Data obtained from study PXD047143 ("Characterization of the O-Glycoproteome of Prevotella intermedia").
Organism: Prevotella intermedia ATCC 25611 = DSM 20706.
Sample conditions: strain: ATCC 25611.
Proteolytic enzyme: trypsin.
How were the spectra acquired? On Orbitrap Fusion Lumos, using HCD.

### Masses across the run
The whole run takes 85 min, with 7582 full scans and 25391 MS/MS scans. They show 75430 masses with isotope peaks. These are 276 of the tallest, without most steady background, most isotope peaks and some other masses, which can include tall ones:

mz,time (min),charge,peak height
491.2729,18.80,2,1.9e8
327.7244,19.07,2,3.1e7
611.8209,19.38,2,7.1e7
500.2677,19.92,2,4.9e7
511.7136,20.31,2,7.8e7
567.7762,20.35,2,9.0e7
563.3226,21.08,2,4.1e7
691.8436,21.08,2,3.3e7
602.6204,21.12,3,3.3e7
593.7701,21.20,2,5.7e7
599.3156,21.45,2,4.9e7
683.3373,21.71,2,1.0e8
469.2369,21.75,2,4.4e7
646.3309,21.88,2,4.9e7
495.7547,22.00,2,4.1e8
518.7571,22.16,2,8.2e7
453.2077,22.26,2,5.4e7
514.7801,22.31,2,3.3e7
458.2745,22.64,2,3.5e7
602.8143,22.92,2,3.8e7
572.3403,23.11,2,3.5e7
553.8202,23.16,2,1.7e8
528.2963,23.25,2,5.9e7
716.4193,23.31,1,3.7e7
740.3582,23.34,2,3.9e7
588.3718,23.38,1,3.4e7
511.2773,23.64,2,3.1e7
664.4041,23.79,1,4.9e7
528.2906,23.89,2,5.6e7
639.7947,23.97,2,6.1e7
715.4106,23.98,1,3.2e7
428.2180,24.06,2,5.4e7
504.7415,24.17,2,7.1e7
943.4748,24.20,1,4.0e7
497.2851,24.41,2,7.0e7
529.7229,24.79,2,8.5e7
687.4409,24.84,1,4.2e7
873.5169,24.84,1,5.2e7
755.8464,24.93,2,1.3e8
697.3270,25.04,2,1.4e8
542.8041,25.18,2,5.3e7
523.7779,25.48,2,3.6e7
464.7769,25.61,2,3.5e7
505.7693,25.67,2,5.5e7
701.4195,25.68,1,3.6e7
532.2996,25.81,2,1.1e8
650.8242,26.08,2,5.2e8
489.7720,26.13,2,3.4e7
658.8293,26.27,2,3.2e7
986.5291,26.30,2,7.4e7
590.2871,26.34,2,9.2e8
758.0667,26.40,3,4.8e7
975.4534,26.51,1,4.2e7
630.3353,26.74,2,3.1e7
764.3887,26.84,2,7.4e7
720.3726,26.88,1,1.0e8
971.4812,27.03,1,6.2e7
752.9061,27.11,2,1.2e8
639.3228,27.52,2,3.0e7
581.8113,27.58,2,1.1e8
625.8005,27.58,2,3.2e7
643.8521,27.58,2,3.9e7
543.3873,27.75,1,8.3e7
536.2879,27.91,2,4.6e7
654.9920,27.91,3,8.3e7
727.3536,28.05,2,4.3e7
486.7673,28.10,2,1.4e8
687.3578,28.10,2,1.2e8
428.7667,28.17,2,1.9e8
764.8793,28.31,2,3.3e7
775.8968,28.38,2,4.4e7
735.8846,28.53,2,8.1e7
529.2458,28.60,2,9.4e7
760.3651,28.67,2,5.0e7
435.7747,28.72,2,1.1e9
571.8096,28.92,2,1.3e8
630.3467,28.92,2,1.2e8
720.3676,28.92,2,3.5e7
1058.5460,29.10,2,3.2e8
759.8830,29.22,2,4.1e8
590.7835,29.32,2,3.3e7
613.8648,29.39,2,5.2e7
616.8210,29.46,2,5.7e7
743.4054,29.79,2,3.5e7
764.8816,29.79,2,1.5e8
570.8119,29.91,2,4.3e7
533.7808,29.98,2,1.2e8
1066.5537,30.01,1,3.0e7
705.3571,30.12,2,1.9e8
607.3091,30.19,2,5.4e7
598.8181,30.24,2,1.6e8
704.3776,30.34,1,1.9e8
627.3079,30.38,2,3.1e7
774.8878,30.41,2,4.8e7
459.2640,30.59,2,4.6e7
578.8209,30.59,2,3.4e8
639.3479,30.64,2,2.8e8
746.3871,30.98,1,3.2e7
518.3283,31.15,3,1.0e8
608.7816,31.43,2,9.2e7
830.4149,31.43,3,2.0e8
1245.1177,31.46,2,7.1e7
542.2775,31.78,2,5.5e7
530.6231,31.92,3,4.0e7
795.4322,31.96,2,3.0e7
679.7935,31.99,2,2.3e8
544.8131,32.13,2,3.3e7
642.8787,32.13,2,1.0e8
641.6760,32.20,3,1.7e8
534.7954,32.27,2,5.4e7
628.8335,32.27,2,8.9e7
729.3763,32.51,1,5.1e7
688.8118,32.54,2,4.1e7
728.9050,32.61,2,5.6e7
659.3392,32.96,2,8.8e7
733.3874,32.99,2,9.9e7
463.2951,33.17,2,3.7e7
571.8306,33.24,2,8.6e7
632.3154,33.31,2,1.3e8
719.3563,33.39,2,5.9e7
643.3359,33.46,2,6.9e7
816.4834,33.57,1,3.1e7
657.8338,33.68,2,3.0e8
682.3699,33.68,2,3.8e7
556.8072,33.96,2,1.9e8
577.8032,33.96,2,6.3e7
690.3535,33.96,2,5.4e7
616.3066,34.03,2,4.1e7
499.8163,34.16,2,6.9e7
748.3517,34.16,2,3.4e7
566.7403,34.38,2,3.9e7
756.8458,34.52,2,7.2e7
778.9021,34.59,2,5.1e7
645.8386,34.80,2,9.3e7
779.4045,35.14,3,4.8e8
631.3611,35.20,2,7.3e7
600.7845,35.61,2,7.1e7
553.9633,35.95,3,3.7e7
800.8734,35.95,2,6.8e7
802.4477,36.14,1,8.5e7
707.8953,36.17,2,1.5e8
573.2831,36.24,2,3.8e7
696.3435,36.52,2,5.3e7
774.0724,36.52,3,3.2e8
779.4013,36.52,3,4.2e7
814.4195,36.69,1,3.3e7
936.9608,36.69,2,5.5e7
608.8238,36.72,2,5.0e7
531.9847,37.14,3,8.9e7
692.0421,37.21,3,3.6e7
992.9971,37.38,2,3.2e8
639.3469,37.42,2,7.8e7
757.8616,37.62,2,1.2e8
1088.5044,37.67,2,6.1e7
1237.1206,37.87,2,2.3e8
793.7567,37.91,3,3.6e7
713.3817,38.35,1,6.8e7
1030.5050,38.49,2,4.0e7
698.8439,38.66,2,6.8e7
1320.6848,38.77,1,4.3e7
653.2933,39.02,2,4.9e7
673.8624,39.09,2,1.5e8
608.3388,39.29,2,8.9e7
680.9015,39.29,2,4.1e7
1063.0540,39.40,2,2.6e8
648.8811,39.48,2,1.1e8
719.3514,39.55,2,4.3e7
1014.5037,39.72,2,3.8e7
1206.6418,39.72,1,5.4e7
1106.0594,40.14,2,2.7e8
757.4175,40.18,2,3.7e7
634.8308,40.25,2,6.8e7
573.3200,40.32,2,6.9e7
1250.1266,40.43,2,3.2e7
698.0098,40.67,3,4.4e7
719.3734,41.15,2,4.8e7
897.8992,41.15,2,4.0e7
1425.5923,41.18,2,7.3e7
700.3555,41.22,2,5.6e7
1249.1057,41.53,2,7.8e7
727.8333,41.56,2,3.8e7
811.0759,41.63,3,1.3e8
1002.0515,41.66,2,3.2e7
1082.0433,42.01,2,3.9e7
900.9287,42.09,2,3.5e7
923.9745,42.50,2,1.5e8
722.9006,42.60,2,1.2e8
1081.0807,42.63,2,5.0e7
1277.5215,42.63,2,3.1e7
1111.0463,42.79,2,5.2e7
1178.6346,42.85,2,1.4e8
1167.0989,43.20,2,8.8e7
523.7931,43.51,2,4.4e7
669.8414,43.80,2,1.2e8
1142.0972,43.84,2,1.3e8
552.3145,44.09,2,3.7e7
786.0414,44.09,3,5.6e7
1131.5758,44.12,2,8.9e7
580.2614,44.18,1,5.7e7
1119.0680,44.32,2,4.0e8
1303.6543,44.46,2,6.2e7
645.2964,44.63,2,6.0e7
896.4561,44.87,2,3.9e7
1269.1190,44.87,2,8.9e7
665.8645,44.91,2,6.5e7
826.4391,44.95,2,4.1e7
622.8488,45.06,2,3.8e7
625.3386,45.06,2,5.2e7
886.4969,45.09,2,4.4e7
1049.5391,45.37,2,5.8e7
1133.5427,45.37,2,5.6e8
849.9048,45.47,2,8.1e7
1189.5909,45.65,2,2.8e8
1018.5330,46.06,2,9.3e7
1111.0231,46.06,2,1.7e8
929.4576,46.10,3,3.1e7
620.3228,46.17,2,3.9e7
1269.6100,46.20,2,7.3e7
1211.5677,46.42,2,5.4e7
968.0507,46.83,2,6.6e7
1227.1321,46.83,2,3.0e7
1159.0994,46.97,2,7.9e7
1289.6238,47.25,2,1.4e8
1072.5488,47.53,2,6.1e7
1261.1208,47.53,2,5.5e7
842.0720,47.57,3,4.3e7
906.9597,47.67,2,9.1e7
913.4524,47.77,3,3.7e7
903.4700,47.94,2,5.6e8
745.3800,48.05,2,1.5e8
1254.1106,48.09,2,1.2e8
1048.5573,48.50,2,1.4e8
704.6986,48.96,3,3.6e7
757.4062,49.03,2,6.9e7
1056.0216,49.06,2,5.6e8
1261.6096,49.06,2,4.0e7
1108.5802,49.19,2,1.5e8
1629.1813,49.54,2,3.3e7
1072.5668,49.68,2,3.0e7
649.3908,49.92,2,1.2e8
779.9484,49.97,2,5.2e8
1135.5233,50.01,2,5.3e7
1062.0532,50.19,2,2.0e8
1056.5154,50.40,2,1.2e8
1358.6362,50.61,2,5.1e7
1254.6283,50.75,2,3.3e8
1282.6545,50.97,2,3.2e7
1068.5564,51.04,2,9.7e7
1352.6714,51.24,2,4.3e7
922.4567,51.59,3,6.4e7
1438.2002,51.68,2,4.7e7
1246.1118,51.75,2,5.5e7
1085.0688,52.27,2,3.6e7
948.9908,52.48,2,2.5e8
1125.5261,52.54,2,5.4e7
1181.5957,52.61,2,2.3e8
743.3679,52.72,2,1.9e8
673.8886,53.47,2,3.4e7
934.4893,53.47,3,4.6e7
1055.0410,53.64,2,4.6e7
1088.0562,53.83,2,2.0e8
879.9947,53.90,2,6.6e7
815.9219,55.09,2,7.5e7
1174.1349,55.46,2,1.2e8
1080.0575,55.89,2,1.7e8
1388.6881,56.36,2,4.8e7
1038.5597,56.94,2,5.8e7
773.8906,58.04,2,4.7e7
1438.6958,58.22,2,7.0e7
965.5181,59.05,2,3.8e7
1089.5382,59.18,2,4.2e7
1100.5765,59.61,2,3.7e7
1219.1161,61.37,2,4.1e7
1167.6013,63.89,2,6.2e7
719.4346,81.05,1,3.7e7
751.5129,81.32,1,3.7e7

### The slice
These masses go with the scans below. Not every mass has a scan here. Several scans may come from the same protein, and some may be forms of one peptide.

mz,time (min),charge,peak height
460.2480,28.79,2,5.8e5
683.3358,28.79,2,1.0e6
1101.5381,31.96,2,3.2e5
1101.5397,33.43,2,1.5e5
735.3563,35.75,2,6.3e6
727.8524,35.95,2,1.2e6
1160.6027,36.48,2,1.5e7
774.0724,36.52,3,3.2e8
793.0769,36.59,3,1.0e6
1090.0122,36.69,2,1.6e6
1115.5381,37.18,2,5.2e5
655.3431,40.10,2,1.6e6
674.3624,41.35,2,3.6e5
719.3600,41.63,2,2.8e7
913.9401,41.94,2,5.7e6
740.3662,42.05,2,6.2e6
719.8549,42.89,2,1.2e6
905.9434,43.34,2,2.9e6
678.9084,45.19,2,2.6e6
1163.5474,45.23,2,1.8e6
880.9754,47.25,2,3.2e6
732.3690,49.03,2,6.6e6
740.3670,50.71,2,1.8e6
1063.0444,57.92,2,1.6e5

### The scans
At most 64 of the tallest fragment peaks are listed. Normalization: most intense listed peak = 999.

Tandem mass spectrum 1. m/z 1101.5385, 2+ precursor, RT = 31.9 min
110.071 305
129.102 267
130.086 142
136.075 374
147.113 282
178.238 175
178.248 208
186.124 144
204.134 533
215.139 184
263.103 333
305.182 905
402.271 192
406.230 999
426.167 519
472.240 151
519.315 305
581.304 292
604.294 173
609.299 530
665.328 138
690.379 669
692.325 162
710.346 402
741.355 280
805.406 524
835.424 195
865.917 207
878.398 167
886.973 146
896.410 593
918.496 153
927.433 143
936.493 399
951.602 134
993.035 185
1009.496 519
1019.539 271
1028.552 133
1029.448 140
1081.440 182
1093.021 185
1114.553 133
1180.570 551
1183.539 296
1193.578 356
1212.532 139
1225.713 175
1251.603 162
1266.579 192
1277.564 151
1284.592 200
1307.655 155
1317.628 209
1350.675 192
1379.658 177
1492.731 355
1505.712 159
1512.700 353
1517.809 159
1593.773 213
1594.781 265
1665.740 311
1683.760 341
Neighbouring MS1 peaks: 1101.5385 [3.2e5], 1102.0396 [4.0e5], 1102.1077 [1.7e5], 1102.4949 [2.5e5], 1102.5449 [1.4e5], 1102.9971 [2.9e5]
Matched peaks:
y4 406.230
y3 305.182
y7 690.379
b9 896.410
y2 204.134
b6 609.299
y8 805.406
b10 1009.496
b7 710.346
y11 1193.578
y14 1492.731
b14 1512.700
b16 1683.760
b16-H2O 1665.740
Imm-H 110.071
y5 519.315
b11 1183.539
a6 581.304
y1 147.113
y10 1019.539
y1-H2O 129.102
y15 isotope 1594.781
y15 1593.773
y16++ 865.917
b12 1284.592
b12-H2O 1266.579
prec-NH3++ 1093.021
b2 215.139
b13-H2O 1379.658
b9-H2O 878.398
y9 918.496
b5 472.240
y2-H2O 186.124
y1-NH3 130.086
Potential peptides:
  LTGAEHTGELC[Propionamide]TIDGNITTGK	0.90
Protein: DJ-1 family protein (CTI16_01115, A0A2G8I2Q2)

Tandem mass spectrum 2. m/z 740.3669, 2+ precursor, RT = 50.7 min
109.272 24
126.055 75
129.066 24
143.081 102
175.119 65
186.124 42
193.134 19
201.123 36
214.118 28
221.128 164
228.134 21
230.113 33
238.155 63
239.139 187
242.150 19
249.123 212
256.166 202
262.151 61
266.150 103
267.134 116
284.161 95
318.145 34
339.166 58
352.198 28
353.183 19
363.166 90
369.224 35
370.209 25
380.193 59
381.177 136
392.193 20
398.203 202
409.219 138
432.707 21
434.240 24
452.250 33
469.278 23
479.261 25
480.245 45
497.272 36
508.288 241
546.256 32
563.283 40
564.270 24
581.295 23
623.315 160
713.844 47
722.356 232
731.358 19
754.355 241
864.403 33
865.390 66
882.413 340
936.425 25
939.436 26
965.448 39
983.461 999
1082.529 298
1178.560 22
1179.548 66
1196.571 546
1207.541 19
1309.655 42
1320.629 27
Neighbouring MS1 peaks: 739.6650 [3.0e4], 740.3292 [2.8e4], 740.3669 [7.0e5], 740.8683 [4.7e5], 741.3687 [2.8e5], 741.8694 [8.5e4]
Matched peaks:
y8 983.461
y10 1196.571
y7 882.413
y9 1082.529
y4 508.288
y6 754.355
b3 398.203
a2 256.166
y5 623.315
y3 409.219
b3-NH3 381.177
b2-NH3 267.134
b2-H2O 266.150
a1 143.081
b2 284.161
y10-NH3 1179.548
y7-NH3 865.390
y1 175.119
y2 262.151
b3-H2O 380.193
b4-NH3 480.245
y11 1309.655
int. NV-CO 186.124
y8-H2O 965.448
int. VT 201.123
b4 497.272
int. TQ 230.113
y7-H2O 864.403
int. NV 214.118
b4-H2O 479.261
a3 370.209
a4 469.278
b5-NH3 581.295
y10-H2O 1178.560
int. LN 228.134
y7-H2O++ 432.707
y3-NH3 392.193
prec-H2O++ 731.358
Potential peptides:
  [Acetyl]-QLNVTQMDVFSR	0.35
Protein: ATP-dependent Clp protease proteolytic subunit (clpP, A0A1P8JMP6), if the peptide is right

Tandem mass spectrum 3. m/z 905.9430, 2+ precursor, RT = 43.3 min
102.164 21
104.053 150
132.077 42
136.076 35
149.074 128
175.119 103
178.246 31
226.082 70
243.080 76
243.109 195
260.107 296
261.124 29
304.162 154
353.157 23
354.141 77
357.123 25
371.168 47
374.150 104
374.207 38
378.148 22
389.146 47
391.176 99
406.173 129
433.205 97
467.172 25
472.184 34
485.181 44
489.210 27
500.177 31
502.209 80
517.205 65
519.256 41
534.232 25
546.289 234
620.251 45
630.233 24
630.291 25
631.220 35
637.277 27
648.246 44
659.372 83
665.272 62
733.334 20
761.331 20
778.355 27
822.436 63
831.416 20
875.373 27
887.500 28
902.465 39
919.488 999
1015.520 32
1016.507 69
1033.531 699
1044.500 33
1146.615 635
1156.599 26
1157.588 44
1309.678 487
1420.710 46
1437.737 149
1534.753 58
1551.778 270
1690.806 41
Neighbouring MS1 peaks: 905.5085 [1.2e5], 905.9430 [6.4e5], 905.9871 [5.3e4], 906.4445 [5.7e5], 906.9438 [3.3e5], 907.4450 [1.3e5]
Matched peaks:
y7 919.488
y8 1033.531
y9 1146.615
y10 1309.678
b2 260.107
y12 1551.778
y4 546.289
int. QN 243.109
y2 304.162
Imm-M 104.053
y11 1437.737
int. NQY 406.173
b3 374.150
y1 175.119
y3 433.205
y5 659.372
b4 502.209
b2-NH3 243.080
y8-NH3 1016.507
y6 822.436
b5 665.272
y12-NH3 1534.753
int. QNQ 371.168
y11-NH3 1420.710
b4-NH3 485.181
b5-NH3 648.246
int. NQYL 519.256
y7-NH3 902.465
int. PYI 374.207
Imm-Y 136.076
y8-H2O 1015.520
int. PY 261.124
b6 778.355
a5 637.277
b7-NH3 875.373
b3-NH3 357.123
int. QNQY 534.232
b6-NH3 761.331
y13-H2O++ 831.416
Potential peptides:
  MQNQYLNPYILEER	0.99
Protein: ATP-dependent Clp protease proteolytic subunit (clpP, A0A1P8JMP6)

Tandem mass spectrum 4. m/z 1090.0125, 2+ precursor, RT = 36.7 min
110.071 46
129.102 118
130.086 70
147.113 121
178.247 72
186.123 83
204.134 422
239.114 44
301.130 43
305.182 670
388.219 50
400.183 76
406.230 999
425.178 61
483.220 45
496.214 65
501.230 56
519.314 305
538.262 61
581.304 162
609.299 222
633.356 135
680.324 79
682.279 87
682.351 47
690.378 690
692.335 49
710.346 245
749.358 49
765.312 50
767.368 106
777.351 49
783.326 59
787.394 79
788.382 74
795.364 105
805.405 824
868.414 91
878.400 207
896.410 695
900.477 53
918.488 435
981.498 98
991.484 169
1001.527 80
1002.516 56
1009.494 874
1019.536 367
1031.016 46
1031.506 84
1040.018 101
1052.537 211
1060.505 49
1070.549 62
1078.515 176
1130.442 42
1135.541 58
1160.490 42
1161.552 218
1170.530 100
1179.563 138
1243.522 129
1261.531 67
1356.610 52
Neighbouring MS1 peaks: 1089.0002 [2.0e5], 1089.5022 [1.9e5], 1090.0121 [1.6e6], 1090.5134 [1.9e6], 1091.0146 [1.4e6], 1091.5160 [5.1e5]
Relative to scan 1, this peptide measures about 23.05 Da lighter. Shared peaks include scan 1's y2, y3, y4, y5, y7, y8, y9 and y10. Shifted by that mass: scan 1's b11 to 1160.490, b12 to 1261.531, y11 to 1170.530.
Matched peaks:
y4 406.230
b10 1009.494
y8 805.405
b9 896.410
y7 690.378
y3 305.182
y9 918.488
y2 204.134
y10 1019.536
y5 519.314
b7 710.346
b6 609.299
b9-H2O 878.400
b10-H2O 991.484
a6 581.304
y6 633.356
b12-H2O 1243.522
y1 147.113
y1-H2O 129.102
b8 767.368
y11 1170.530
a10 981.498
a9 868.414
y2-H2O 186.123
y10-H2O 1001.527
y8-H2O 787.394
int. IDGN 400.183
y8-NH3 788.382
y1-NH3 130.086
b12 1261.531
int. EHTG 425.178
y10-NH3 1002.516
y9-H2O 900.477
b13-H2O 1356.610
y4-H2O 388.219
b7-H2O 692.335
b8-H2O 749.358
y15-NH3++ 777.351
a7 682.351
Imm-H 110.071
int. HT 239.114
b11 1160.490
Potential peptides:
  LTGAEHTGELC[Trioxidation]TIDGNITTGK	0.90
Protein: DJ-1 family protein (CTI16_01115, A0A2G8I2Q2)

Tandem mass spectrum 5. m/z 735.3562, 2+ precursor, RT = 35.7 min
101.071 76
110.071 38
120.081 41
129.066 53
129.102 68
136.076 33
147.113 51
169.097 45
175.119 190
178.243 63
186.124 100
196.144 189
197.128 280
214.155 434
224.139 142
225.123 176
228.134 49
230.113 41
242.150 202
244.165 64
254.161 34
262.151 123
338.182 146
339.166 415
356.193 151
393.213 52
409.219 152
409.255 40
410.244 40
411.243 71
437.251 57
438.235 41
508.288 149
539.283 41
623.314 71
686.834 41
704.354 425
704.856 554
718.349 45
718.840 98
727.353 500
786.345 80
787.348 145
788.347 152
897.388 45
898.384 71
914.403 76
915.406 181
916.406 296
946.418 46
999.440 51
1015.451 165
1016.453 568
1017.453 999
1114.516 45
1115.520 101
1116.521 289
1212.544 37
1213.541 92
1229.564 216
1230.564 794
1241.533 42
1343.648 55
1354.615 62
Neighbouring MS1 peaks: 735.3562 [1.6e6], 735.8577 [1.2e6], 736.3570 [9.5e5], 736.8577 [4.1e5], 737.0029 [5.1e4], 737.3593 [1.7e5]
Matched peaks:
a2 214.155
b3-NH3 339.166
b2 242.150
y1 175.119
b2-NH3 225.123
y8 1015.451
y3 409.219
b3 356.193
y4 508.288
b3-H2O 338.182
b2-H2O 224.139
y2 262.151
y6 786.345
y7 914.403
a1 101.071
y5 623.314
b4-H2O 437.251
y9 1114.516
b4-NH3 438.235
Imm-F 120.081
b5-NH3 539.283
Potential peptides:
  QLNVTQM[Dioxidation]DVFSR	0.90
Protein: ATP-dependent Clp protease proteolytic subunit (clpP, A0A1P8JMP6)

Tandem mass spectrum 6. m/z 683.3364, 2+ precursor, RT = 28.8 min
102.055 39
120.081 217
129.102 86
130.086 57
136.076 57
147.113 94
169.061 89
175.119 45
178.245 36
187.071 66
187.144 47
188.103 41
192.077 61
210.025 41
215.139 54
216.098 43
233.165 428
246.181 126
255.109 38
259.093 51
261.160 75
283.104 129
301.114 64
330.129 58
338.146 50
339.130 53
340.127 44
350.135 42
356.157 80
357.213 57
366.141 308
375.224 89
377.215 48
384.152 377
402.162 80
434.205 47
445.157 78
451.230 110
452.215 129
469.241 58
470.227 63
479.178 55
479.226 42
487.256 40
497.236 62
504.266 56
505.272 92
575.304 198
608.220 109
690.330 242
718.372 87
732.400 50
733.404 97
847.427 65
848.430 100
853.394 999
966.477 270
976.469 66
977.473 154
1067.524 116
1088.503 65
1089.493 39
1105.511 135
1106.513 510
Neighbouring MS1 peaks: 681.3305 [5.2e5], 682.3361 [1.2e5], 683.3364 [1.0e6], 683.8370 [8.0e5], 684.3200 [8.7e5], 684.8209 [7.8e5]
Matched peaks:
a2 233.165
Imm-F 120.081
y9 1105.511
y4 505.272
b2 261.160
y8 976.469
y7 847.427
y6 732.400
y3 377.215
y1 175.119
Imm-E 102.055
Potential peptides:
  FIEEDNIQTTR	0.99
Protein: ATPase (CTM50_07185, A0A0S3UL35)
Likely interfering peptide: EGNTIYDAEEVK (2+, m/z 684.32): y1 147.113, b2 187.071, y2 246.181, b3 301.114, y3 375.224, b4 402.162, y4 504.266, y5 575.304, y6 690.330, y7 853.394, y8 966.477, y9 1067.524

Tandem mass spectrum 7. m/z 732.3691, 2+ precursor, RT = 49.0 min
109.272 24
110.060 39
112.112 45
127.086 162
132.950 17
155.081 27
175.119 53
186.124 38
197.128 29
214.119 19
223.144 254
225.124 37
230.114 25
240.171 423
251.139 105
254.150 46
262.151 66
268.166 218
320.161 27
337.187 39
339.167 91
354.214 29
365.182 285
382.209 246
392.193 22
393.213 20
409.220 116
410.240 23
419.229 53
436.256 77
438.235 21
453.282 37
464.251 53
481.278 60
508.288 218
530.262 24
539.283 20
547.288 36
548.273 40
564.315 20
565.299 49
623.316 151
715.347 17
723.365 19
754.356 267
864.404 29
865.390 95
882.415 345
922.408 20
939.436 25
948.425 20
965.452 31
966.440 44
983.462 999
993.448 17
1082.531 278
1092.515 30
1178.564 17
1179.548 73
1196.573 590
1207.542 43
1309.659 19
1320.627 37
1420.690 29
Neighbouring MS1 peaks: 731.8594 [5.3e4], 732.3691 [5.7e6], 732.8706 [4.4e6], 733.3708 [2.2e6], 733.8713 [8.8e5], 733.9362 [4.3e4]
Relative to scan 5, this peptide measures about 5.97 Da lighter. Recurring here: scan 5's y1, y2, y3, y4 and y5.
Matched peaks:
y8 983.462
y10 1196.573
a2 240.171
y7 882.415
b3-NH3 365.182
y9 1082.531
y6 754.356
b3 382.209
b2 268.166
y4 508.288
a1 127.086
y5 623.316
y3 409.220
b2-NH3 251.139
y7-NH3 865.390
y10-NH3 1179.548
y2 262.151
b4 481.278
y1 175.119
b4-NH3 464.251
b5-NH3 565.299
y8-NH3 966.440
int. NV-CO 186.124
a4 453.282
y8-H2O 965.452
y7-H2O 864.404
a3 354.214
b1 155.081
int. TQ 230.114
y3-NH3 392.193
b5-H2O 564.315
y11 1309.659
prec-H2O++ 723.365
int. NV 214.119
y10-H2O 1178.564
Potential peptides:
  [Delta:H(2)C(2)]-QLNVTQMDVFSR	0.80
Protein: ATP-dependent Clp protease proteolytic subunit (clpP, A0A1P8JMP6), if the peptide is right

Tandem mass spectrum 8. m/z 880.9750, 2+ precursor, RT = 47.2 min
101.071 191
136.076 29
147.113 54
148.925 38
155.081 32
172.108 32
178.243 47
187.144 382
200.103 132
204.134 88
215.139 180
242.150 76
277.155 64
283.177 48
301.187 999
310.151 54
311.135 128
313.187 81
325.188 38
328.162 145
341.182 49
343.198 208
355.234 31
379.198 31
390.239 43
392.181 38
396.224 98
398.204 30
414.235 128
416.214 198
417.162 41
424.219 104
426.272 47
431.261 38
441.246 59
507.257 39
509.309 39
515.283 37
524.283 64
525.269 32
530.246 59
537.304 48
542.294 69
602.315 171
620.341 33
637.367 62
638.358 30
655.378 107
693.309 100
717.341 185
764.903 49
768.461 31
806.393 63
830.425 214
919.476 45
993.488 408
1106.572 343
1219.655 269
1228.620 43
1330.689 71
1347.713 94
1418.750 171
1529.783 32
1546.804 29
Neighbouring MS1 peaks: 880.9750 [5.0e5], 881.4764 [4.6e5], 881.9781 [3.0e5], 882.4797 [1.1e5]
Matched peaks:
y3 301.187
y9 993.488
a2 187.144
y10 1106.572
y11 1219.655
y8 830.425
b3 343.198
y4 416.214
Imm-Q 101.071
y7 717.341
b2 215.139
y6 602.315
y13 1418.750
int. QAQ 328.162
int. QA 200.103
b4 414.235
b6 655.378
b4-H2O 396.224
y12 1347.713
y2 204.134
int. LQA 313.187
int. LQ 242.150
y12-NH3 1330.689
b5 542.294
b5-H2O 524.283
int. LY 277.155
b6-H2O 637.367
int. LQAQ 441.246
y1 147.113
y14-H2O++ 764.903
y3-H2O 283.177
int. AQLL 426.272
int. LLY 390.239
int. DSVD 417.162
b3-H2O 325.188
int. YLD 392.181
y5 515.283
b5-NH3 525.269
int. QA-CO 172.108
int. PG 155.081
y14-NH3 1529.783
b7 768.461
int. QLL 355.234
y4-H2O 398.204
y14 1546.804
Imm-Y 136.076
Potential peptides:
  TLQAQLLYLDSVDPGK	0.99
Protein: ATP-dependent Clp protease proteolytic subunit (clpP, A0A1P8JMP6)

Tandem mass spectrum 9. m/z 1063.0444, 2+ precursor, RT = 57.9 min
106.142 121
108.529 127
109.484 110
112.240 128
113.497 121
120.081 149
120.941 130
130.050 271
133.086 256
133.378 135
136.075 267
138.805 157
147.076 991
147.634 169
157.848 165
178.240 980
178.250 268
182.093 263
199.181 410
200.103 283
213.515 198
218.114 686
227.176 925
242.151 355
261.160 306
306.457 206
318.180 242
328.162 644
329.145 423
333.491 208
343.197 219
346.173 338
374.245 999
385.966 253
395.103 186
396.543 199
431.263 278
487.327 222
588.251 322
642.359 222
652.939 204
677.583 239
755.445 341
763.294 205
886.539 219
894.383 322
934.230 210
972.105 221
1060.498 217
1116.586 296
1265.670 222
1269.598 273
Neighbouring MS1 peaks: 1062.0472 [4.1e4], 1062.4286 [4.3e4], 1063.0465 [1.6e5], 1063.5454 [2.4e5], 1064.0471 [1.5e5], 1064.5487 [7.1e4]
Matched peaks:
b3 374.245
y1 147.076
b2 227.176
y2 218.114
y3-H2O 328.162
y3-NH3 329.145
a2 199.181
int. QI 242.151
b7-H2O 755.445
y3 346.173
int. IF 261.160
b10 1116.586
y2-H2O 200.103
int. IFLG 431.263
y1-NH3 130.050
Imm-Y 136.075
int. FLG 318.180
b4 487.327
b8 886.539
int. TQI 343.197
Imm-F 120.081
Potential peptides:
  IIFLGTQIDDYTANTLQAQ	0.90
Protein: ATP-dependent Clp protease proteolytic subunit (clpP, A0A1P8JMP6)

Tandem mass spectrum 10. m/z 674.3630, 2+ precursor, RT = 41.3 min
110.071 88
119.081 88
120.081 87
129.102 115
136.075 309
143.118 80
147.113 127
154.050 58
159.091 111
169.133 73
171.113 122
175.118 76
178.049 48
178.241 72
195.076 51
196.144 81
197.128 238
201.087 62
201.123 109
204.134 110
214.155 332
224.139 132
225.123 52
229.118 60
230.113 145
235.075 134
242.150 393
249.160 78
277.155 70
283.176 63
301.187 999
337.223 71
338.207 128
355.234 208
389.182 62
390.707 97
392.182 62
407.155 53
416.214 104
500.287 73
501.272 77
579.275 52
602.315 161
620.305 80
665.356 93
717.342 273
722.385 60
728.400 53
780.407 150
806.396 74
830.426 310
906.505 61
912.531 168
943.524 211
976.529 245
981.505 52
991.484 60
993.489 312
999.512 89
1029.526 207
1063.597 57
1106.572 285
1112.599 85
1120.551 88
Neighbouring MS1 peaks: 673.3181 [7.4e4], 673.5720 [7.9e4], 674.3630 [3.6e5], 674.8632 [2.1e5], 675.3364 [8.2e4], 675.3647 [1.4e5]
Against scan 8, this peptide measures about 413.22 Da lighter. Shared peaks include that scan's y2, y3, y4, y6, y7, y8, y9 and y10. Moved by the same mass: scan 8's b6 to 242.150 (b2 here), b7 to 355.234 (b3 here).
Matched peaks:
y3 301.187
b2 242.150
a2 214.155
y9 993.489
y8 830.426
Imm-Y 136.075
y10 1106.572
y7 717.342
b3 355.234
b9-H2O 1029.526
y6 602.315
b2-H2O 224.139
b3-NH3 338.207
y1 147.113
y1-H2O 129.102
y2 204.134
int. LD-CO 201.123
y4 416.214
prec-H2O++ 665.356
int. LY-CO 249.160
b4-NH3 501.272
b4-H2O 500.287
b3-H2O 337.223
int. LY 277.155
y3-H2O 283.176
int. YLD 392.182
int. LD 229.118
b6-H2O 728.400
b2-NH3 225.123
Potential peptides:
  QLLYLDSVDPGK	0.99
Protein: ATP-dependent Clp protease proteolytic subunit (clpP, A0A1P8JMP6)

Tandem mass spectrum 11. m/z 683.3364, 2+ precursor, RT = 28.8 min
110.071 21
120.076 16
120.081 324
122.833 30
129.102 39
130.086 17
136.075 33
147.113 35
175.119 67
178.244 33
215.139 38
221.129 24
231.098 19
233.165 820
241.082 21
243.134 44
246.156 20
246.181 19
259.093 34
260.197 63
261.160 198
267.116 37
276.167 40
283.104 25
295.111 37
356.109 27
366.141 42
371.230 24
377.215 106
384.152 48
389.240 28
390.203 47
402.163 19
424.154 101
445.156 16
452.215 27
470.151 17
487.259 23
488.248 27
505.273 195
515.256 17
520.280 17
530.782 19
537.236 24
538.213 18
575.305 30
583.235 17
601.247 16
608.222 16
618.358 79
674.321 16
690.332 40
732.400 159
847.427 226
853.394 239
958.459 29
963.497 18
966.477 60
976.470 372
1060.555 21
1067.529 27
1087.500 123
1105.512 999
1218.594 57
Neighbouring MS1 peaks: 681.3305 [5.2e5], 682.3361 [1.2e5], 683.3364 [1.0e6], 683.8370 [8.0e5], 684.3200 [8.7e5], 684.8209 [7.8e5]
Same precursor as scan 6 and at about the same time. Shared peaks include that scan's b2, y1, y3, y4, y6, y7, y8 and y9.
Matched peaks:
y9 1105.512
a2 233.165
y8 976.470
Imm-F 120.081
y7 847.427
b2 261.160
y4 505.273
y6 732.400
y9-H2O 1087.500
y3 377.215
y5 618.358
y1 175.119
y10 1218.594
b3 390.203
int. IE 243.134
y2 276.167
int. IE-CO 215.139
int. EE 259.093
y8-H2O 958.459
y4-NH3 488.248
y4-H2O 487.259
int. EE-H2O 241.082
int. EE-CO 231.098
Potential peptides:
  FIEEDNIQTTR	0.99
Protein: ATPase (CTM50_07185, A0A0S3UL35)
Likely interfering peptide: EGNTIYDAEEVK (2+, m/z 684.32): y1 147.113, y2 246.181, b4 402.163, y5 575.305, y6 690.332, y7 853.394, y8 966.477, y9 1067.529

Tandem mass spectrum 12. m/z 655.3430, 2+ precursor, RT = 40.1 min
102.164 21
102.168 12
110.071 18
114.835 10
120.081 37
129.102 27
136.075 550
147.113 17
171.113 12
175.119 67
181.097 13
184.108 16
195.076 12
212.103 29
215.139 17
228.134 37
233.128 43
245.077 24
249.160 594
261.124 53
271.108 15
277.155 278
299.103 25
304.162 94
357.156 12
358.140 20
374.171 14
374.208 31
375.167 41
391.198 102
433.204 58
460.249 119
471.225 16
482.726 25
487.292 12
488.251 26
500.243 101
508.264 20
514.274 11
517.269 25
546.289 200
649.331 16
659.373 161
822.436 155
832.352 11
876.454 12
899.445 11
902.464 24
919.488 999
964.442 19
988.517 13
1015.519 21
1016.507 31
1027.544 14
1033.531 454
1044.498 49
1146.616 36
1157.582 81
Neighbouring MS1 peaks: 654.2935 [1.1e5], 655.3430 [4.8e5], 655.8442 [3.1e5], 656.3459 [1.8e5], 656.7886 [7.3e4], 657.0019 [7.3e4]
Compared with scan 3, the neutral mass is about 501.20 Da lighter. Shared peaks include scan 3's y2, y3, y4, y5, y6, y7, y8 and y9. Moved by the same mass: scan 3's b6 to 277.155 (b2 here).
Matched peaks:
y7 919.488
a2 249.160
Imm-Y 136.075
y8 1033.531
b2 277.155
y4 546.289
y5 659.373
y6 822.436
y7++ 460.249
b3 391.198
y2 304.162
y1 175.119
y3 433.204
int. PY 261.124
int. PY-CO 233.128
int. NPY 375.167
int. LN 228.134
y9 1146.616
y8-NH3 1016.507
int. PYI 374.208
int. NP 212.103
b4 488.251
y8++ 517.269
y7-NH3 902.464
y8-H2O 1015.519
y8-H2O++ 508.264
int. NP-CO 184.108
b4-NH3 471.225
b3-NH3 374.171
b8-H2O 988.517
int. PYIL 487.292
Potential peptides:
  YLNPYILEER	0.99
Protein: ATP-dependent Clp protease proteolytic subunit (clpP, A0A1P8JMP6)

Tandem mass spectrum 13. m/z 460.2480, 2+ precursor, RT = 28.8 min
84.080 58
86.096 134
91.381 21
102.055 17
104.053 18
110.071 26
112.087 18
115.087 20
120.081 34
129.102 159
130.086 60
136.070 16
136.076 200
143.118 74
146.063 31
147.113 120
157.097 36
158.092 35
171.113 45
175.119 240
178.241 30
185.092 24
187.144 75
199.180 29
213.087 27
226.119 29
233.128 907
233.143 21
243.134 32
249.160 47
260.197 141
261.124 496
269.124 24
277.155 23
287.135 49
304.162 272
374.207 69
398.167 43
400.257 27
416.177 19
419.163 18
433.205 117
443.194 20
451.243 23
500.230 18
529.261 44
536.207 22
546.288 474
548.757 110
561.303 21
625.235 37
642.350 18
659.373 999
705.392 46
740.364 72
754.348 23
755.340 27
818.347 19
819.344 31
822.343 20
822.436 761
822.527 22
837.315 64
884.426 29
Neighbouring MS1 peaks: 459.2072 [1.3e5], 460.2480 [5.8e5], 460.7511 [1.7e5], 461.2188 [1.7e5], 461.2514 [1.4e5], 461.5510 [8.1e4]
Relative to scan 12, this peptide measures about 390.19 Da lighter. Shared peaks include that scan's y1, y2, y3, y4, y5 and y6.
Matched peaks:
y5 659.373
a2 233.128
y6 822.436
b2 261.124
y4 546.288
y2 304.162
y1 175.119
Imm-Y 136.076
Imm-L/I 86.096
y3 433.205
b3 374.207
y2-NH3 287.135
int. YI-CO 249.160
y4-NH3 529.261
y1-NH3 158.092
int. LE 243.134
int. YI 277.155
prec-H2O++ 451.243
y3-NH3 416.177
Imm-R-NH3 112.087
y5-NH3 642.350
Imm-E 102.055
Potential peptides:
  PYILEER	0.99
Protein: ATP-dependent Clp protease proteolytic subunit (clpP, A0A1P8JMP6)

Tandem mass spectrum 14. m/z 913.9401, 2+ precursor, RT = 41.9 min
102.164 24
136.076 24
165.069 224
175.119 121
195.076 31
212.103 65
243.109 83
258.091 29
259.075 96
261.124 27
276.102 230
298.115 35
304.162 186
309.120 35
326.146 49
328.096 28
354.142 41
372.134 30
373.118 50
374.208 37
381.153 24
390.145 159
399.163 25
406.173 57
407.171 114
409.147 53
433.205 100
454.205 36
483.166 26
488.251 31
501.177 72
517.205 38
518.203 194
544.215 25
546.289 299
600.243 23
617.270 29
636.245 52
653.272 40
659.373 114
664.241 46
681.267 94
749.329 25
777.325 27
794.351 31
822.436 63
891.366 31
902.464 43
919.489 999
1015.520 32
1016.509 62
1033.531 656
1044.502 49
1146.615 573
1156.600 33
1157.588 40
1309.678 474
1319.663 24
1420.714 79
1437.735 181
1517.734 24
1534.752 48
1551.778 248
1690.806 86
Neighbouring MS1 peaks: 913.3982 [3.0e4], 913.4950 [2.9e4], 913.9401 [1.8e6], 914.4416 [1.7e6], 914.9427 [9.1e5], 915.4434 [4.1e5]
Relative to scan 3, this peptide measures about 15.99 Da heavier. The peaks in common include scan 3's y5, y6, y7, y8, y9, y10, y11 and y12. Shifted by that mass: scan 3's b2 to 276.102, b3 to 390.145, b4 to 518.203, b5 to 681.267, b6 to 794.351.
Matched peaks:
y7 919.489
y8 1033.531
y9 1146.615
y10 1309.678
y4 546.289
y12 1551.778
b2 276.102
b4 518.203
y2 304.162
y11 1437.735
b3 390.145
y1 175.119
y5 659.373
y3 433.205
b2-NH3 259.075
b5 681.267
int. QN 243.109
y11-NH3 1420.714
b4-NH3 501.177
b2-CH4SO 212.103
y6 822.436
y8-NH3 1016.509
int. NQY 406.173
b3-NH3 373.118
b3-CH4SO 326.146
y12-NH3 1534.752
b5-NH3 664.241
y7-NH3 902.464
a5 653.272
int. PYI 374.208
b4-CH4SO 454.205
y8-H2O 1015.520
int. YLNP 488.251
b6 794.351
b7-NH3 891.366
b3-H2O 372.134
b2-H2O 258.091
b5-CH4SO 617.270
int. PY 261.124
b6-NH3 777.325
Imm-Y 136.076
Potential peptides:
  M[Oxidation]QNQYLNPYILEER	0.99
Protein: ATP-dependent Clp protease proteolytic subunit (clpP, A0A1P8JMP6)

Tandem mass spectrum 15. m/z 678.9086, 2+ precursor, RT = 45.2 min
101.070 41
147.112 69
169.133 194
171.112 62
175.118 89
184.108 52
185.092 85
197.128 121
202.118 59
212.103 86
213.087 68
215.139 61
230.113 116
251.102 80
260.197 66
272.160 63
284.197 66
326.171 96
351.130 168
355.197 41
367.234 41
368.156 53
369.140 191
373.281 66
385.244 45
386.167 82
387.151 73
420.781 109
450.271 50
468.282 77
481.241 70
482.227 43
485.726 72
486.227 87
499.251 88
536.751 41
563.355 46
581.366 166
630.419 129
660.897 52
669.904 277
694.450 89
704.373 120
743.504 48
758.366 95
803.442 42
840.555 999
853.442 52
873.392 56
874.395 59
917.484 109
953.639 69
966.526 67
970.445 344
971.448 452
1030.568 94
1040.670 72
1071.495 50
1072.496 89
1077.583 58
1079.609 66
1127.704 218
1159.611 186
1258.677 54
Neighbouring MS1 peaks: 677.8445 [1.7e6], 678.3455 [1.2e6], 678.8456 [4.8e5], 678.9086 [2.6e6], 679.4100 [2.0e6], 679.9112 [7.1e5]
Matched peaks:
y8 840.555
prec-H2O++ 669.904
y11 1127.704
int. PLGSIL 581.366
y6 630.419
b2 230.113
y8++ 420.781
b5-H2O 499.251
b2-H2O 212.103
b4-H2O 386.167
int. PLGSI 468.282
b4-NH3 387.151
y10 1040.670
y9 953.639
y1 147.112
b2-NH3 213.087
b10-H2O 966.526
b11-H2O 1079.609
y2 260.197
y3 373.281
int. LG 171.112
a2 202.118
b9-H2O 853.442
y7 743.504
int. PLGS 355.197
a1 101.070
Potential peptides:
  QTSSLPLGSILIK	0.99
Protein: ATPase (CTM50_07185, A0A0S3UL35)

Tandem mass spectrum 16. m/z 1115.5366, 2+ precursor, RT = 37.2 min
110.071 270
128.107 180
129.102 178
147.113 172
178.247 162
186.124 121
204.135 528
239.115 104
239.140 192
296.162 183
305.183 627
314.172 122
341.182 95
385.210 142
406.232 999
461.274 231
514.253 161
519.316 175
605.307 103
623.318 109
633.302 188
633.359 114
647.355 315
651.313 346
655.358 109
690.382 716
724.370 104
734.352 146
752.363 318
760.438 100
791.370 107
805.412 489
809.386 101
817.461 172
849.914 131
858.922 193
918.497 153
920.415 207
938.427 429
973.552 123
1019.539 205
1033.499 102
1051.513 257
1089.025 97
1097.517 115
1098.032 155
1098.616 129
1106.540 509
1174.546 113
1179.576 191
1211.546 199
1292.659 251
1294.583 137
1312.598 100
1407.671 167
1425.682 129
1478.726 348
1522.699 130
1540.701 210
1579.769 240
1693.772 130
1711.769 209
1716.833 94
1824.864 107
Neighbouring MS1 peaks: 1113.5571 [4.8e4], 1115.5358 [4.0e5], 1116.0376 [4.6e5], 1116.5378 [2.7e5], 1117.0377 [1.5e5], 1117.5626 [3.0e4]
Compared with scan 1, the neutral mass is about 28.00 Da heavier. The peaks in common include that scan's y2, y3, y4, y5, y7, y8, y9 and y10. Shifted by that mass: that scan's b11 to 1211.546, b12 to 1312.598, b14 to 1540.701, b16 to 1711.769.
Matched peaks:
y4 406.232
y7 690.382
y3 305.183
y2 204.135
prec-H2O++ 1106.540
y8 805.412
b9 938.427
y14 1478.726
b6 651.313
b7 752.363
Imm-H 110.071
b10 1051.513
y12 1292.659
y15 1579.769
b14 1540.701
b16 1711.769
b9-H2O 920.415
y10 1019.539
b11 1211.546
y16++ 858.922
b2-H2O 239.140
y11 1179.576
b6-H2O 633.302
b3-H2O 296.162
a1 128.107
y1-H2O 129.102
y5 519.316
y1 147.113
b13-H2O 1407.671
b5 514.253
y9 918.497
b7-H2O 734.352
b4 385.210
b12-H2O 1294.583
y16-H2O++ 849.914
b14-H2O 1522.699
b16-H2O 1693.772
b13 1425.682
b3 314.172
y2-H2O 186.124
y6 633.359
a6 623.318
b17 1824.864
b8-H2O 791.370
a7 724.370
int. HT 239.115
b10-H2O 1033.499
b8 809.386
b12 1312.598
y16 1716.833
Potential peptides:
  [Acetyl]-LTGAEHTGELC[Carbamidomethyl]TIDGNITTGK	0.85
Protein: DJ-1 family protein (CTI16_01115, A0A2G8I2Q2)

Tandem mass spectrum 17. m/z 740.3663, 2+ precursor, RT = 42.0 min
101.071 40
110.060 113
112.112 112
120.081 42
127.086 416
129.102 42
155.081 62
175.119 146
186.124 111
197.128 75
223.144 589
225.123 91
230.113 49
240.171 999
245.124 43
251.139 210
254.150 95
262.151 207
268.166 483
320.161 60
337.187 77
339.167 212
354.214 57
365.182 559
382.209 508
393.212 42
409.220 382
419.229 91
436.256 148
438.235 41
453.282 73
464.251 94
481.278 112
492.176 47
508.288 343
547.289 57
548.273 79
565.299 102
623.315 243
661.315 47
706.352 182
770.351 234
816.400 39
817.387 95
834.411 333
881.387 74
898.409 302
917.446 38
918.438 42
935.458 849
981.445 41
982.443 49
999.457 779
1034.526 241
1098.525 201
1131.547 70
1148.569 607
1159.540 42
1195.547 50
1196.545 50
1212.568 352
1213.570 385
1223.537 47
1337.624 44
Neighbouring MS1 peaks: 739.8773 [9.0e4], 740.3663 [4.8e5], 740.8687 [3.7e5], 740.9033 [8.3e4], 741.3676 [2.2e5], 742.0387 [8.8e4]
Compared with scan 5, the neutral mass is about 10.02 Da heavier. Shared peaks include that scan's y1, y2, y3, y4 and y5.
Matched peaks:
a2 240.171
y8-CH4SO 935.458
y8 999.457
y10-CH4SO 1148.569
b3-NH3 365.182
b3 382.209
b2 268.166
a1 127.086
y10 isotope 1213.570
y3 409.220
y10 1212.568
y4 508.288
y7-CH4SO 834.411
y7 898.409
y5 623.315
y9-CH4SO 1034.526
y6 770.351
b2-NH3 251.139
y2 262.151
y9 1098.525
y6-CH4SO 706.352
y1 175.119
b4 481.278
b5-NH3 565.299
b4-NH3 464.251
y7-NH3 881.387
a4 453.282
b1 155.081
a3 354.214
y10-NH3 isotope 1196.545
y10-NH3 1195.547
int. TQ 230.113
y8-H2O isotope 982.443
int. TQM[Oxidation]D 492.176
y2-NH3 245.124
Imm-F 120.081
y8-H2O 981.445
Imm-Q 101.071
Potential peptides:
  [Delta:H(2)C(2)]-QLNVTQM[Oxidation]DVFSR	0.85
Protein: ATP-dependent Clp protease proteolytic subunit (clpP, A0A1P8JMP6)

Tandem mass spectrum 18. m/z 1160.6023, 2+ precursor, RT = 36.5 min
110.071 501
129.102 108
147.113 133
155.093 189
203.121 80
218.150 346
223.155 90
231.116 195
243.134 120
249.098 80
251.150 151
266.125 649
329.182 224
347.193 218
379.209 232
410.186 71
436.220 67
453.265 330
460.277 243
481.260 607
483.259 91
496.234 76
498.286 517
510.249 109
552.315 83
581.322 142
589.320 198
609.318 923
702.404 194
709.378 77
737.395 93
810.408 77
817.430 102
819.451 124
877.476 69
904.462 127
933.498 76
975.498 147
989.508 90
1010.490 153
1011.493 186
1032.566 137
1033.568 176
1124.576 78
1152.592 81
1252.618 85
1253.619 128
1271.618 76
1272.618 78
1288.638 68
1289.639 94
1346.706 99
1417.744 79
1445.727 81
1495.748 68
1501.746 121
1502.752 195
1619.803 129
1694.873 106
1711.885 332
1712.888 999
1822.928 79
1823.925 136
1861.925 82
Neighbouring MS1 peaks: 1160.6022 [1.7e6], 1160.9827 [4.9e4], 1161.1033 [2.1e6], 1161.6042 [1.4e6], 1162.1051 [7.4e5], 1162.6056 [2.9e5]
Matched peaks:
b5 609.318
int. HQ 266.125
b4 481.260
Imm-H 110.071
y2 218.150
y17 1711.885
a4 453.265
y4 460.277
int. IHQ 379.209
y3-H2O 329.182
y3 347.193
y5 589.320
b2 231.116
y15 isotope 1502.752
y6 702.404
b10 isotope 1033.568
int. IH 251.150
y9 975.498
a5 581.322
b10 1032.566
y18-NH3 isotope 1823.925
y1 147.113
y8 904.462
b7 819.451
y15 1501.746
int. IE 243.134
int. MIHQ 510.249
y1-H2O 129.102
y17-NH3 1694.873
y7 817.430
y12 isotope 1289.639
int. IH-CO 223.155
int. PLGGVQ 552.315
a2 203.121
y18-NH3 1822.928
y12-NH3 isotope 1272.618
b9 933.498
y12-NH3 1271.618
y12 1288.638
Potential peptides:
  VMIHQPLGGVQGQASDIEIEAK	0.99
Protein: ATP-dependent Clp protease proteolytic subunit (clpP, A0A1P8JMP6)

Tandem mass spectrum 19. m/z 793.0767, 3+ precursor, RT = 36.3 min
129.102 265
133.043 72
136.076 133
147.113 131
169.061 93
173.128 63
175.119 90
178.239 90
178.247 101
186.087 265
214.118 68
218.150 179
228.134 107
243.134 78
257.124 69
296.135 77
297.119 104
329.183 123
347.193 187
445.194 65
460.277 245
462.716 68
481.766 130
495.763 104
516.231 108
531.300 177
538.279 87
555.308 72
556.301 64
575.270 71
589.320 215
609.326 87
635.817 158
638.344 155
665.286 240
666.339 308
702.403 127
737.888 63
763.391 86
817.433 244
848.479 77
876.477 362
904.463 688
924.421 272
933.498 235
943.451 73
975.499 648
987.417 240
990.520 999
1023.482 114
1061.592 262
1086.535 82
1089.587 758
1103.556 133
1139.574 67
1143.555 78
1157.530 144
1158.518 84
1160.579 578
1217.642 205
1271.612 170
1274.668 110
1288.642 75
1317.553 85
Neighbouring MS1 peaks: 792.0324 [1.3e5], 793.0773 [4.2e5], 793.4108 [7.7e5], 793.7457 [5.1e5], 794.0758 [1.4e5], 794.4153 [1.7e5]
Relative to scan 18, this peptide measures about 57.02 Da heavier. Shared peaks include that scan's y3, y4, y5, y6, y7, y8, y9 and y12. Moved by the same mass: that scan's b4 to 538.279, b5 to 666.339, b7 to 876.477, b9 to 990.520, b10 to 1089.587.
Matched peaks:
b9 990.520
b10 1089.587
y8 904.463
y9 975.499
y11 1160.579
b7 876.477
b5 666.339
y1-H2O 129.102
int. QG 186.087
a10 1061.592
y4 460.277
y7 817.433
b8 933.498
y5 589.320
b11 1217.642
y3 347.193
y2 218.150
y12-NH3 1271.612
y12-H2O++ 635.817
a5 638.344
y10 1103.556
y1 147.113
y6 702.403
y3-H2O 329.183
b12 1274.668
int. VQ 228.134
b9++ 495.763
b4 538.279
b11++ 609.326
b6 763.391
y10-NH3 1086.535
int. IE 243.134
y11-NH3 1143.555
a7 848.479
y12 1288.642
int. GQA 257.124
int. GGV 214.118
y21++ 1139.574
int. SDIE 445.194
Potential peptides:
  VMIH[Carbamidomethyl]QPLGGVQGQASDIEIEAK	0.60
  [Carbamidomethyl]-VMIHQPLGGVQGQASDIEIEAK	0.10
These differ only in where the modification sits.
Protein: ATP-dependent Clp protease proteolytic subunit (clpP, A0A1P8JMP6), if the peptide is right

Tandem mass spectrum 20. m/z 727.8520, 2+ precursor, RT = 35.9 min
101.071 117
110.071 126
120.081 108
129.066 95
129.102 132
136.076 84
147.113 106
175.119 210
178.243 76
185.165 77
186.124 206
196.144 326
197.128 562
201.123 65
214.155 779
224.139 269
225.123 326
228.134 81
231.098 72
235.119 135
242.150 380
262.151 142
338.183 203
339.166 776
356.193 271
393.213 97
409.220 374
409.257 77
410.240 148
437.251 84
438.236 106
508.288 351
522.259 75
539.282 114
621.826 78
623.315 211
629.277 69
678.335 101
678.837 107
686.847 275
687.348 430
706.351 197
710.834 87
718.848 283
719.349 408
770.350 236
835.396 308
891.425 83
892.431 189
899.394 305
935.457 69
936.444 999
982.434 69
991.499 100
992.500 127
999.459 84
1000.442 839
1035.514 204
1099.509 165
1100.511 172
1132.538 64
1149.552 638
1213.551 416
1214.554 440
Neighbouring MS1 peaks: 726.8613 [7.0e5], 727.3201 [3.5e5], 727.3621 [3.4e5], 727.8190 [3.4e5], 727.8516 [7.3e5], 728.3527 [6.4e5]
Relative to scan 17, this peptide measures about 25.03 Da lighter. Shared peaks include scan 17's y1, y2, y3, y4, y5 and y6.
Matched peaks:
y8-CH4SO 936.444
y8 1000.442
a2 214.155
b3-NH3 339.166
y10-CH4SO 1149.552
y10 isotope 1214.554
y10 1213.551
prec-H2O++ isotope 719.349
b2 242.150
y3 409.220
y4 508.288
b2-NH3 225.123
y7-CH4SO 835.396
y7 899.394
prec-H2O++ 718.848
b3 356.193
b2-H2O 224.139
y6 770.350
y5 623.315
y1 175.119
y9-CH4SO 1035.514
b3-H2O 338.183
y6-CH4SO 706.351
y9 isotope 1100.511
y9 1099.509
y2 262.151
a1 101.071
b5-NH3 539.282
Imm-F 120.081
b4-NH3 438.236
b4-H2O 437.251
int. LN 228.134
int. TQ[Deamidated] 231.098
y8-H2O 982.434
int. VT 201.123
Potential peptides:
  QLNVTQ[Deamidated]M[Oxidation]DVFSR	0.99
Protein: ATP-dependent Clp protease proteolytic subunit (clpP, A0A1P8JMP6)

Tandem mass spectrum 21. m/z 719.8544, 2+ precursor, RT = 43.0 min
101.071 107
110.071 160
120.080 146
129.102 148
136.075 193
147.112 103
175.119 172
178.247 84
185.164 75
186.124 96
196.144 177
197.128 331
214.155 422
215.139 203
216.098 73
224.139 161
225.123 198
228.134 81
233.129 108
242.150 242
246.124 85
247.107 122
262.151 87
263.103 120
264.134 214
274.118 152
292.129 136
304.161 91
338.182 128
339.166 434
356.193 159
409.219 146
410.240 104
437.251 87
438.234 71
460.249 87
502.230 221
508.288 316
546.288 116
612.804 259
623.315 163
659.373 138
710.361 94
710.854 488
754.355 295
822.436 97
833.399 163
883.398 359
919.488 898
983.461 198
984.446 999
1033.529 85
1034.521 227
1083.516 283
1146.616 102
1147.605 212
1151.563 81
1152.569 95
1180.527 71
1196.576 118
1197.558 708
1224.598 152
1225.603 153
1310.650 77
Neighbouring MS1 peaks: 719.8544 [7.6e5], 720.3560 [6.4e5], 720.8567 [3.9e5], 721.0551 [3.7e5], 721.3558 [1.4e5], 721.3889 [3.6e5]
Against scan 20, the neutral mass is about 16.00 Da lighter. Recurring here: that scan's b2, b3, y1, y2, y3, y4 and y5. Moved by the same mass: scan 20's y6 to 754.355, y7 to 883.398, y8 to 984.446, y9 to 1083.516, y10 to 1197.558.
Matched peaks:
y8 984.446
y10 1197.558
prec-H2O++ 710.854
b3-NH3 339.166
a2 214.155
y7 883.398
y4 508.288
y6 754.355
y9 1083.516
b2 242.150
b2-NH3 225.123
y1 175.119
y5 623.315
b2-H2O 224.139
b3 356.193
Imm-F 120.080
y3 409.219
b3-H2O 338.182
a1 101.071
b4-H2O 437.251
y2 262.151
int. LN 228.134
y11 1310.650
b4-NH3 438.234
y10-NH3 1180.527
Potential peptides:
  QLNVTQ[Deamidated]MDVFSR	0.99
Protein: ATP-dependent Clp protease proteolytic subunit (clpP, A0A1P8JMP6)

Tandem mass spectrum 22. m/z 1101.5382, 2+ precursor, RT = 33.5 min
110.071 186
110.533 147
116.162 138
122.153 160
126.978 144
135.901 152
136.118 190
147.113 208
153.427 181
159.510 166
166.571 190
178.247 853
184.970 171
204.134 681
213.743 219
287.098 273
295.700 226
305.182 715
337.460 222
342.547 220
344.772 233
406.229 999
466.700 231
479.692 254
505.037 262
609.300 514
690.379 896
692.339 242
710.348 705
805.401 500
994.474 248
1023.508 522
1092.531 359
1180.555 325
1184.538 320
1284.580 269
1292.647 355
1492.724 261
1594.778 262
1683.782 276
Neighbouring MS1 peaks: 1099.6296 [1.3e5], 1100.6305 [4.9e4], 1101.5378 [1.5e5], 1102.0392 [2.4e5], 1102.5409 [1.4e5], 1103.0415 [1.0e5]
The same precursor as scan 1, but 2 min later. A modification may sit on another residue here, which would move the fragments between the two sites. The peaks in common include scan 1's b16, y1, y2, y3, y4, y7, y8 and y14.
Matched peaks:
y4 406.229
y7 690.379
y3 305.182
b7 710.348
y2 204.134
b10 1023.508
b6 609.300
y8 805.401
prec-H2O++ 1092.531
y12 1292.647
b16 1683.782
int. DGN 287.098
b12 1284.580
y14 1492.724
y19++ 994.474
b7-H2O 692.339
y1 147.113
Imm-H 110.071
Potential peptides:
  LTGAEHTGE[Methyl]LC[Carbamidomethyl]TIDGNITTGK	0.90
Protein: DJ-1 family protein (CTI16_01115, A0A2G8I2Q2)

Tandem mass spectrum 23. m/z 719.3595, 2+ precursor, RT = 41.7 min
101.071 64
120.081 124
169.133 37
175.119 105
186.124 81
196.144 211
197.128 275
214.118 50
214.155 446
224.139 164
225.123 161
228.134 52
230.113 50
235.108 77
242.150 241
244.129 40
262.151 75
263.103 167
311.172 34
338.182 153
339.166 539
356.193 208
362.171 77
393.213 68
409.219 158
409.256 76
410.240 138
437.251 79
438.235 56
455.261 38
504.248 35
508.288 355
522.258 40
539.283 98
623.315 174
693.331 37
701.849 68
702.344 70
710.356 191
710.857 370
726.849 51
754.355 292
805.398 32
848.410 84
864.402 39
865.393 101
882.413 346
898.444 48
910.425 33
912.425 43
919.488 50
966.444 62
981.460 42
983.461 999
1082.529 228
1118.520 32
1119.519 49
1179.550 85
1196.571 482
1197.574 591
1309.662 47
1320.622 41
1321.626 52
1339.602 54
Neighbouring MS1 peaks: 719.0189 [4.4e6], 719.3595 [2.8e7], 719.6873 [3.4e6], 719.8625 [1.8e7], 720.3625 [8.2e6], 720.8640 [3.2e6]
Relative to scan 21, the neutral mass is about 0.99 Da lighter. Shared peaks include scan 21's b2, b3, y1, y2, y3, y4, y5 and y6. Shifted by that mass: scan 21's y7 to 882.413, y8 to 983.461, y9 to 1082.529, y10 to 1196.571, y11 to 1309.662.
Matched peaks:
y8 983.461
y10 isotope 1197.574
b3-NH3 339.166
y10 1196.571
a2 214.155
y4 508.288
y7 882.413
y6 754.355
b2 242.150
y9 1082.529
b3 356.193
prec-H2O++ 710.356
y5 623.315
b2-H2O 224.139
b2-NH3 225.123
y3 409.219
b3-H2O 338.182
Imm-F 120.081
y1 175.119
y7-NH3 865.393
b5-NH3 539.283
y10-NH3 1179.550
int. NV-CO 186.124
b4-H2O 437.251
int. FS 235.108
int. DVF 362.171
y2 262.151
a1 101.071
b4-NH3 438.235
int. LN 228.134
int. TQ 230.113
int. NV 214.118
y11 1309.662
b8-H2O 912.425
y7-H2O 864.402
b4 455.261
Potential peptides:
  QLNVTQMDVFSR	0.99
Protein: ATP-dependent Clp protease proteolytic subunit (clpP, A0A1P8JMP6)

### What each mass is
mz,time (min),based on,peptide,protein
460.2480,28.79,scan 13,PYILEER,clpP
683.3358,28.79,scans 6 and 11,FIEEDNIQTTR,ATPase (A0A0S3UL35)
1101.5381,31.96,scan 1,LTGAEHTGELC[Propionamide]TIDGNITTGK,DJ-1 family protein (A0A2G8I2Q2)
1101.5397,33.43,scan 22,LTGAEHTGE[Methyl]LC[Carbamidomethyl]TIDGNITTGK,DJ-1 family protein (A0A2G8I2Q2)
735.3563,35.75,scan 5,QLNVTQM[Dioxidation]DVFSR,clpP
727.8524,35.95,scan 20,QLNVTQ[Deamidated]M[Oxidation]DVFSR,clpP
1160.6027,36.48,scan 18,VMIHQPLGGVQGQASDIEIEAK,clpP
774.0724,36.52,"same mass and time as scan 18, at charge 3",VMIHQPLGGVQGQASDIEIEAK,clpP
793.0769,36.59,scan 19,VMIH[Carbamidomethyl]QPLGGVQGQASDIEIEAK (uncertain),"clpP, if the peptide is right"
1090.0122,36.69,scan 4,LTGAEHTGELC[Trioxidation]TIDGNITTGK,DJ-1 family protein (A0A2G8I2Q2)
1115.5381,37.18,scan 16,[Acetyl]-LTGAEHTGELC[Carbamidomethyl]TIDGNITTGK,DJ-1 family protein (A0A2G8I2Q2)
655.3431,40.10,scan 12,YLNPYILEER,clpP
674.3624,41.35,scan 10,QLLYLDSVDPGK,clpP
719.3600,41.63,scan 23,QLNVTQMDVFSR,clpP
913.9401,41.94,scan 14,M[Oxidation]QNQYLNPYILEER,clpP
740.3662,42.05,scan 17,[Delta:H(2)C(2)]-QLNVTQM[Oxidation]DVFSR,clpP
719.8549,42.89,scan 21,QLNVTQ[Deamidated]MDVFSR,clpP
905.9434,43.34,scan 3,MQNQYLNPYILEER,clpP
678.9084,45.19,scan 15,QTSSLPLGSILIK,ATPase (A0A0S3UL35)
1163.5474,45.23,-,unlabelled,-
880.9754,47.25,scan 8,TLQAQLLYLDSVDPGK,clpP
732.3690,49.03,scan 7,[Delta:H(2)C(2)]-QLNVTQMDVFSR (uncertain),"clpP, if the peptide is right"
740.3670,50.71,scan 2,[Acetyl]-QLNVTQMDVFSR (only a guess),"clpP, if the peptide is right"
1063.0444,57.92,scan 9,IIFLGTQIDDYTANTLQAQ,clpP

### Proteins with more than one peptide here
- Scans 3, 5, 8, 9, 10, 12, 13, 14, 17, 18, 20, 21 and 23: 8 peptides of ATP-dependent Clp protease proteolytic subunit (clpP, A0A1P8JMP6). These scans cover residues 25-50, 56-85 and 147-168 of its 221 residues. Scans 2, 7 and 19 may belong here too.
- Scans 6, 11 and 15: 2 peptides of ATPase (CTM50_07185, A0A0S3UL35). These scans cover residues 130-142 and 204-214 of its 443 residues.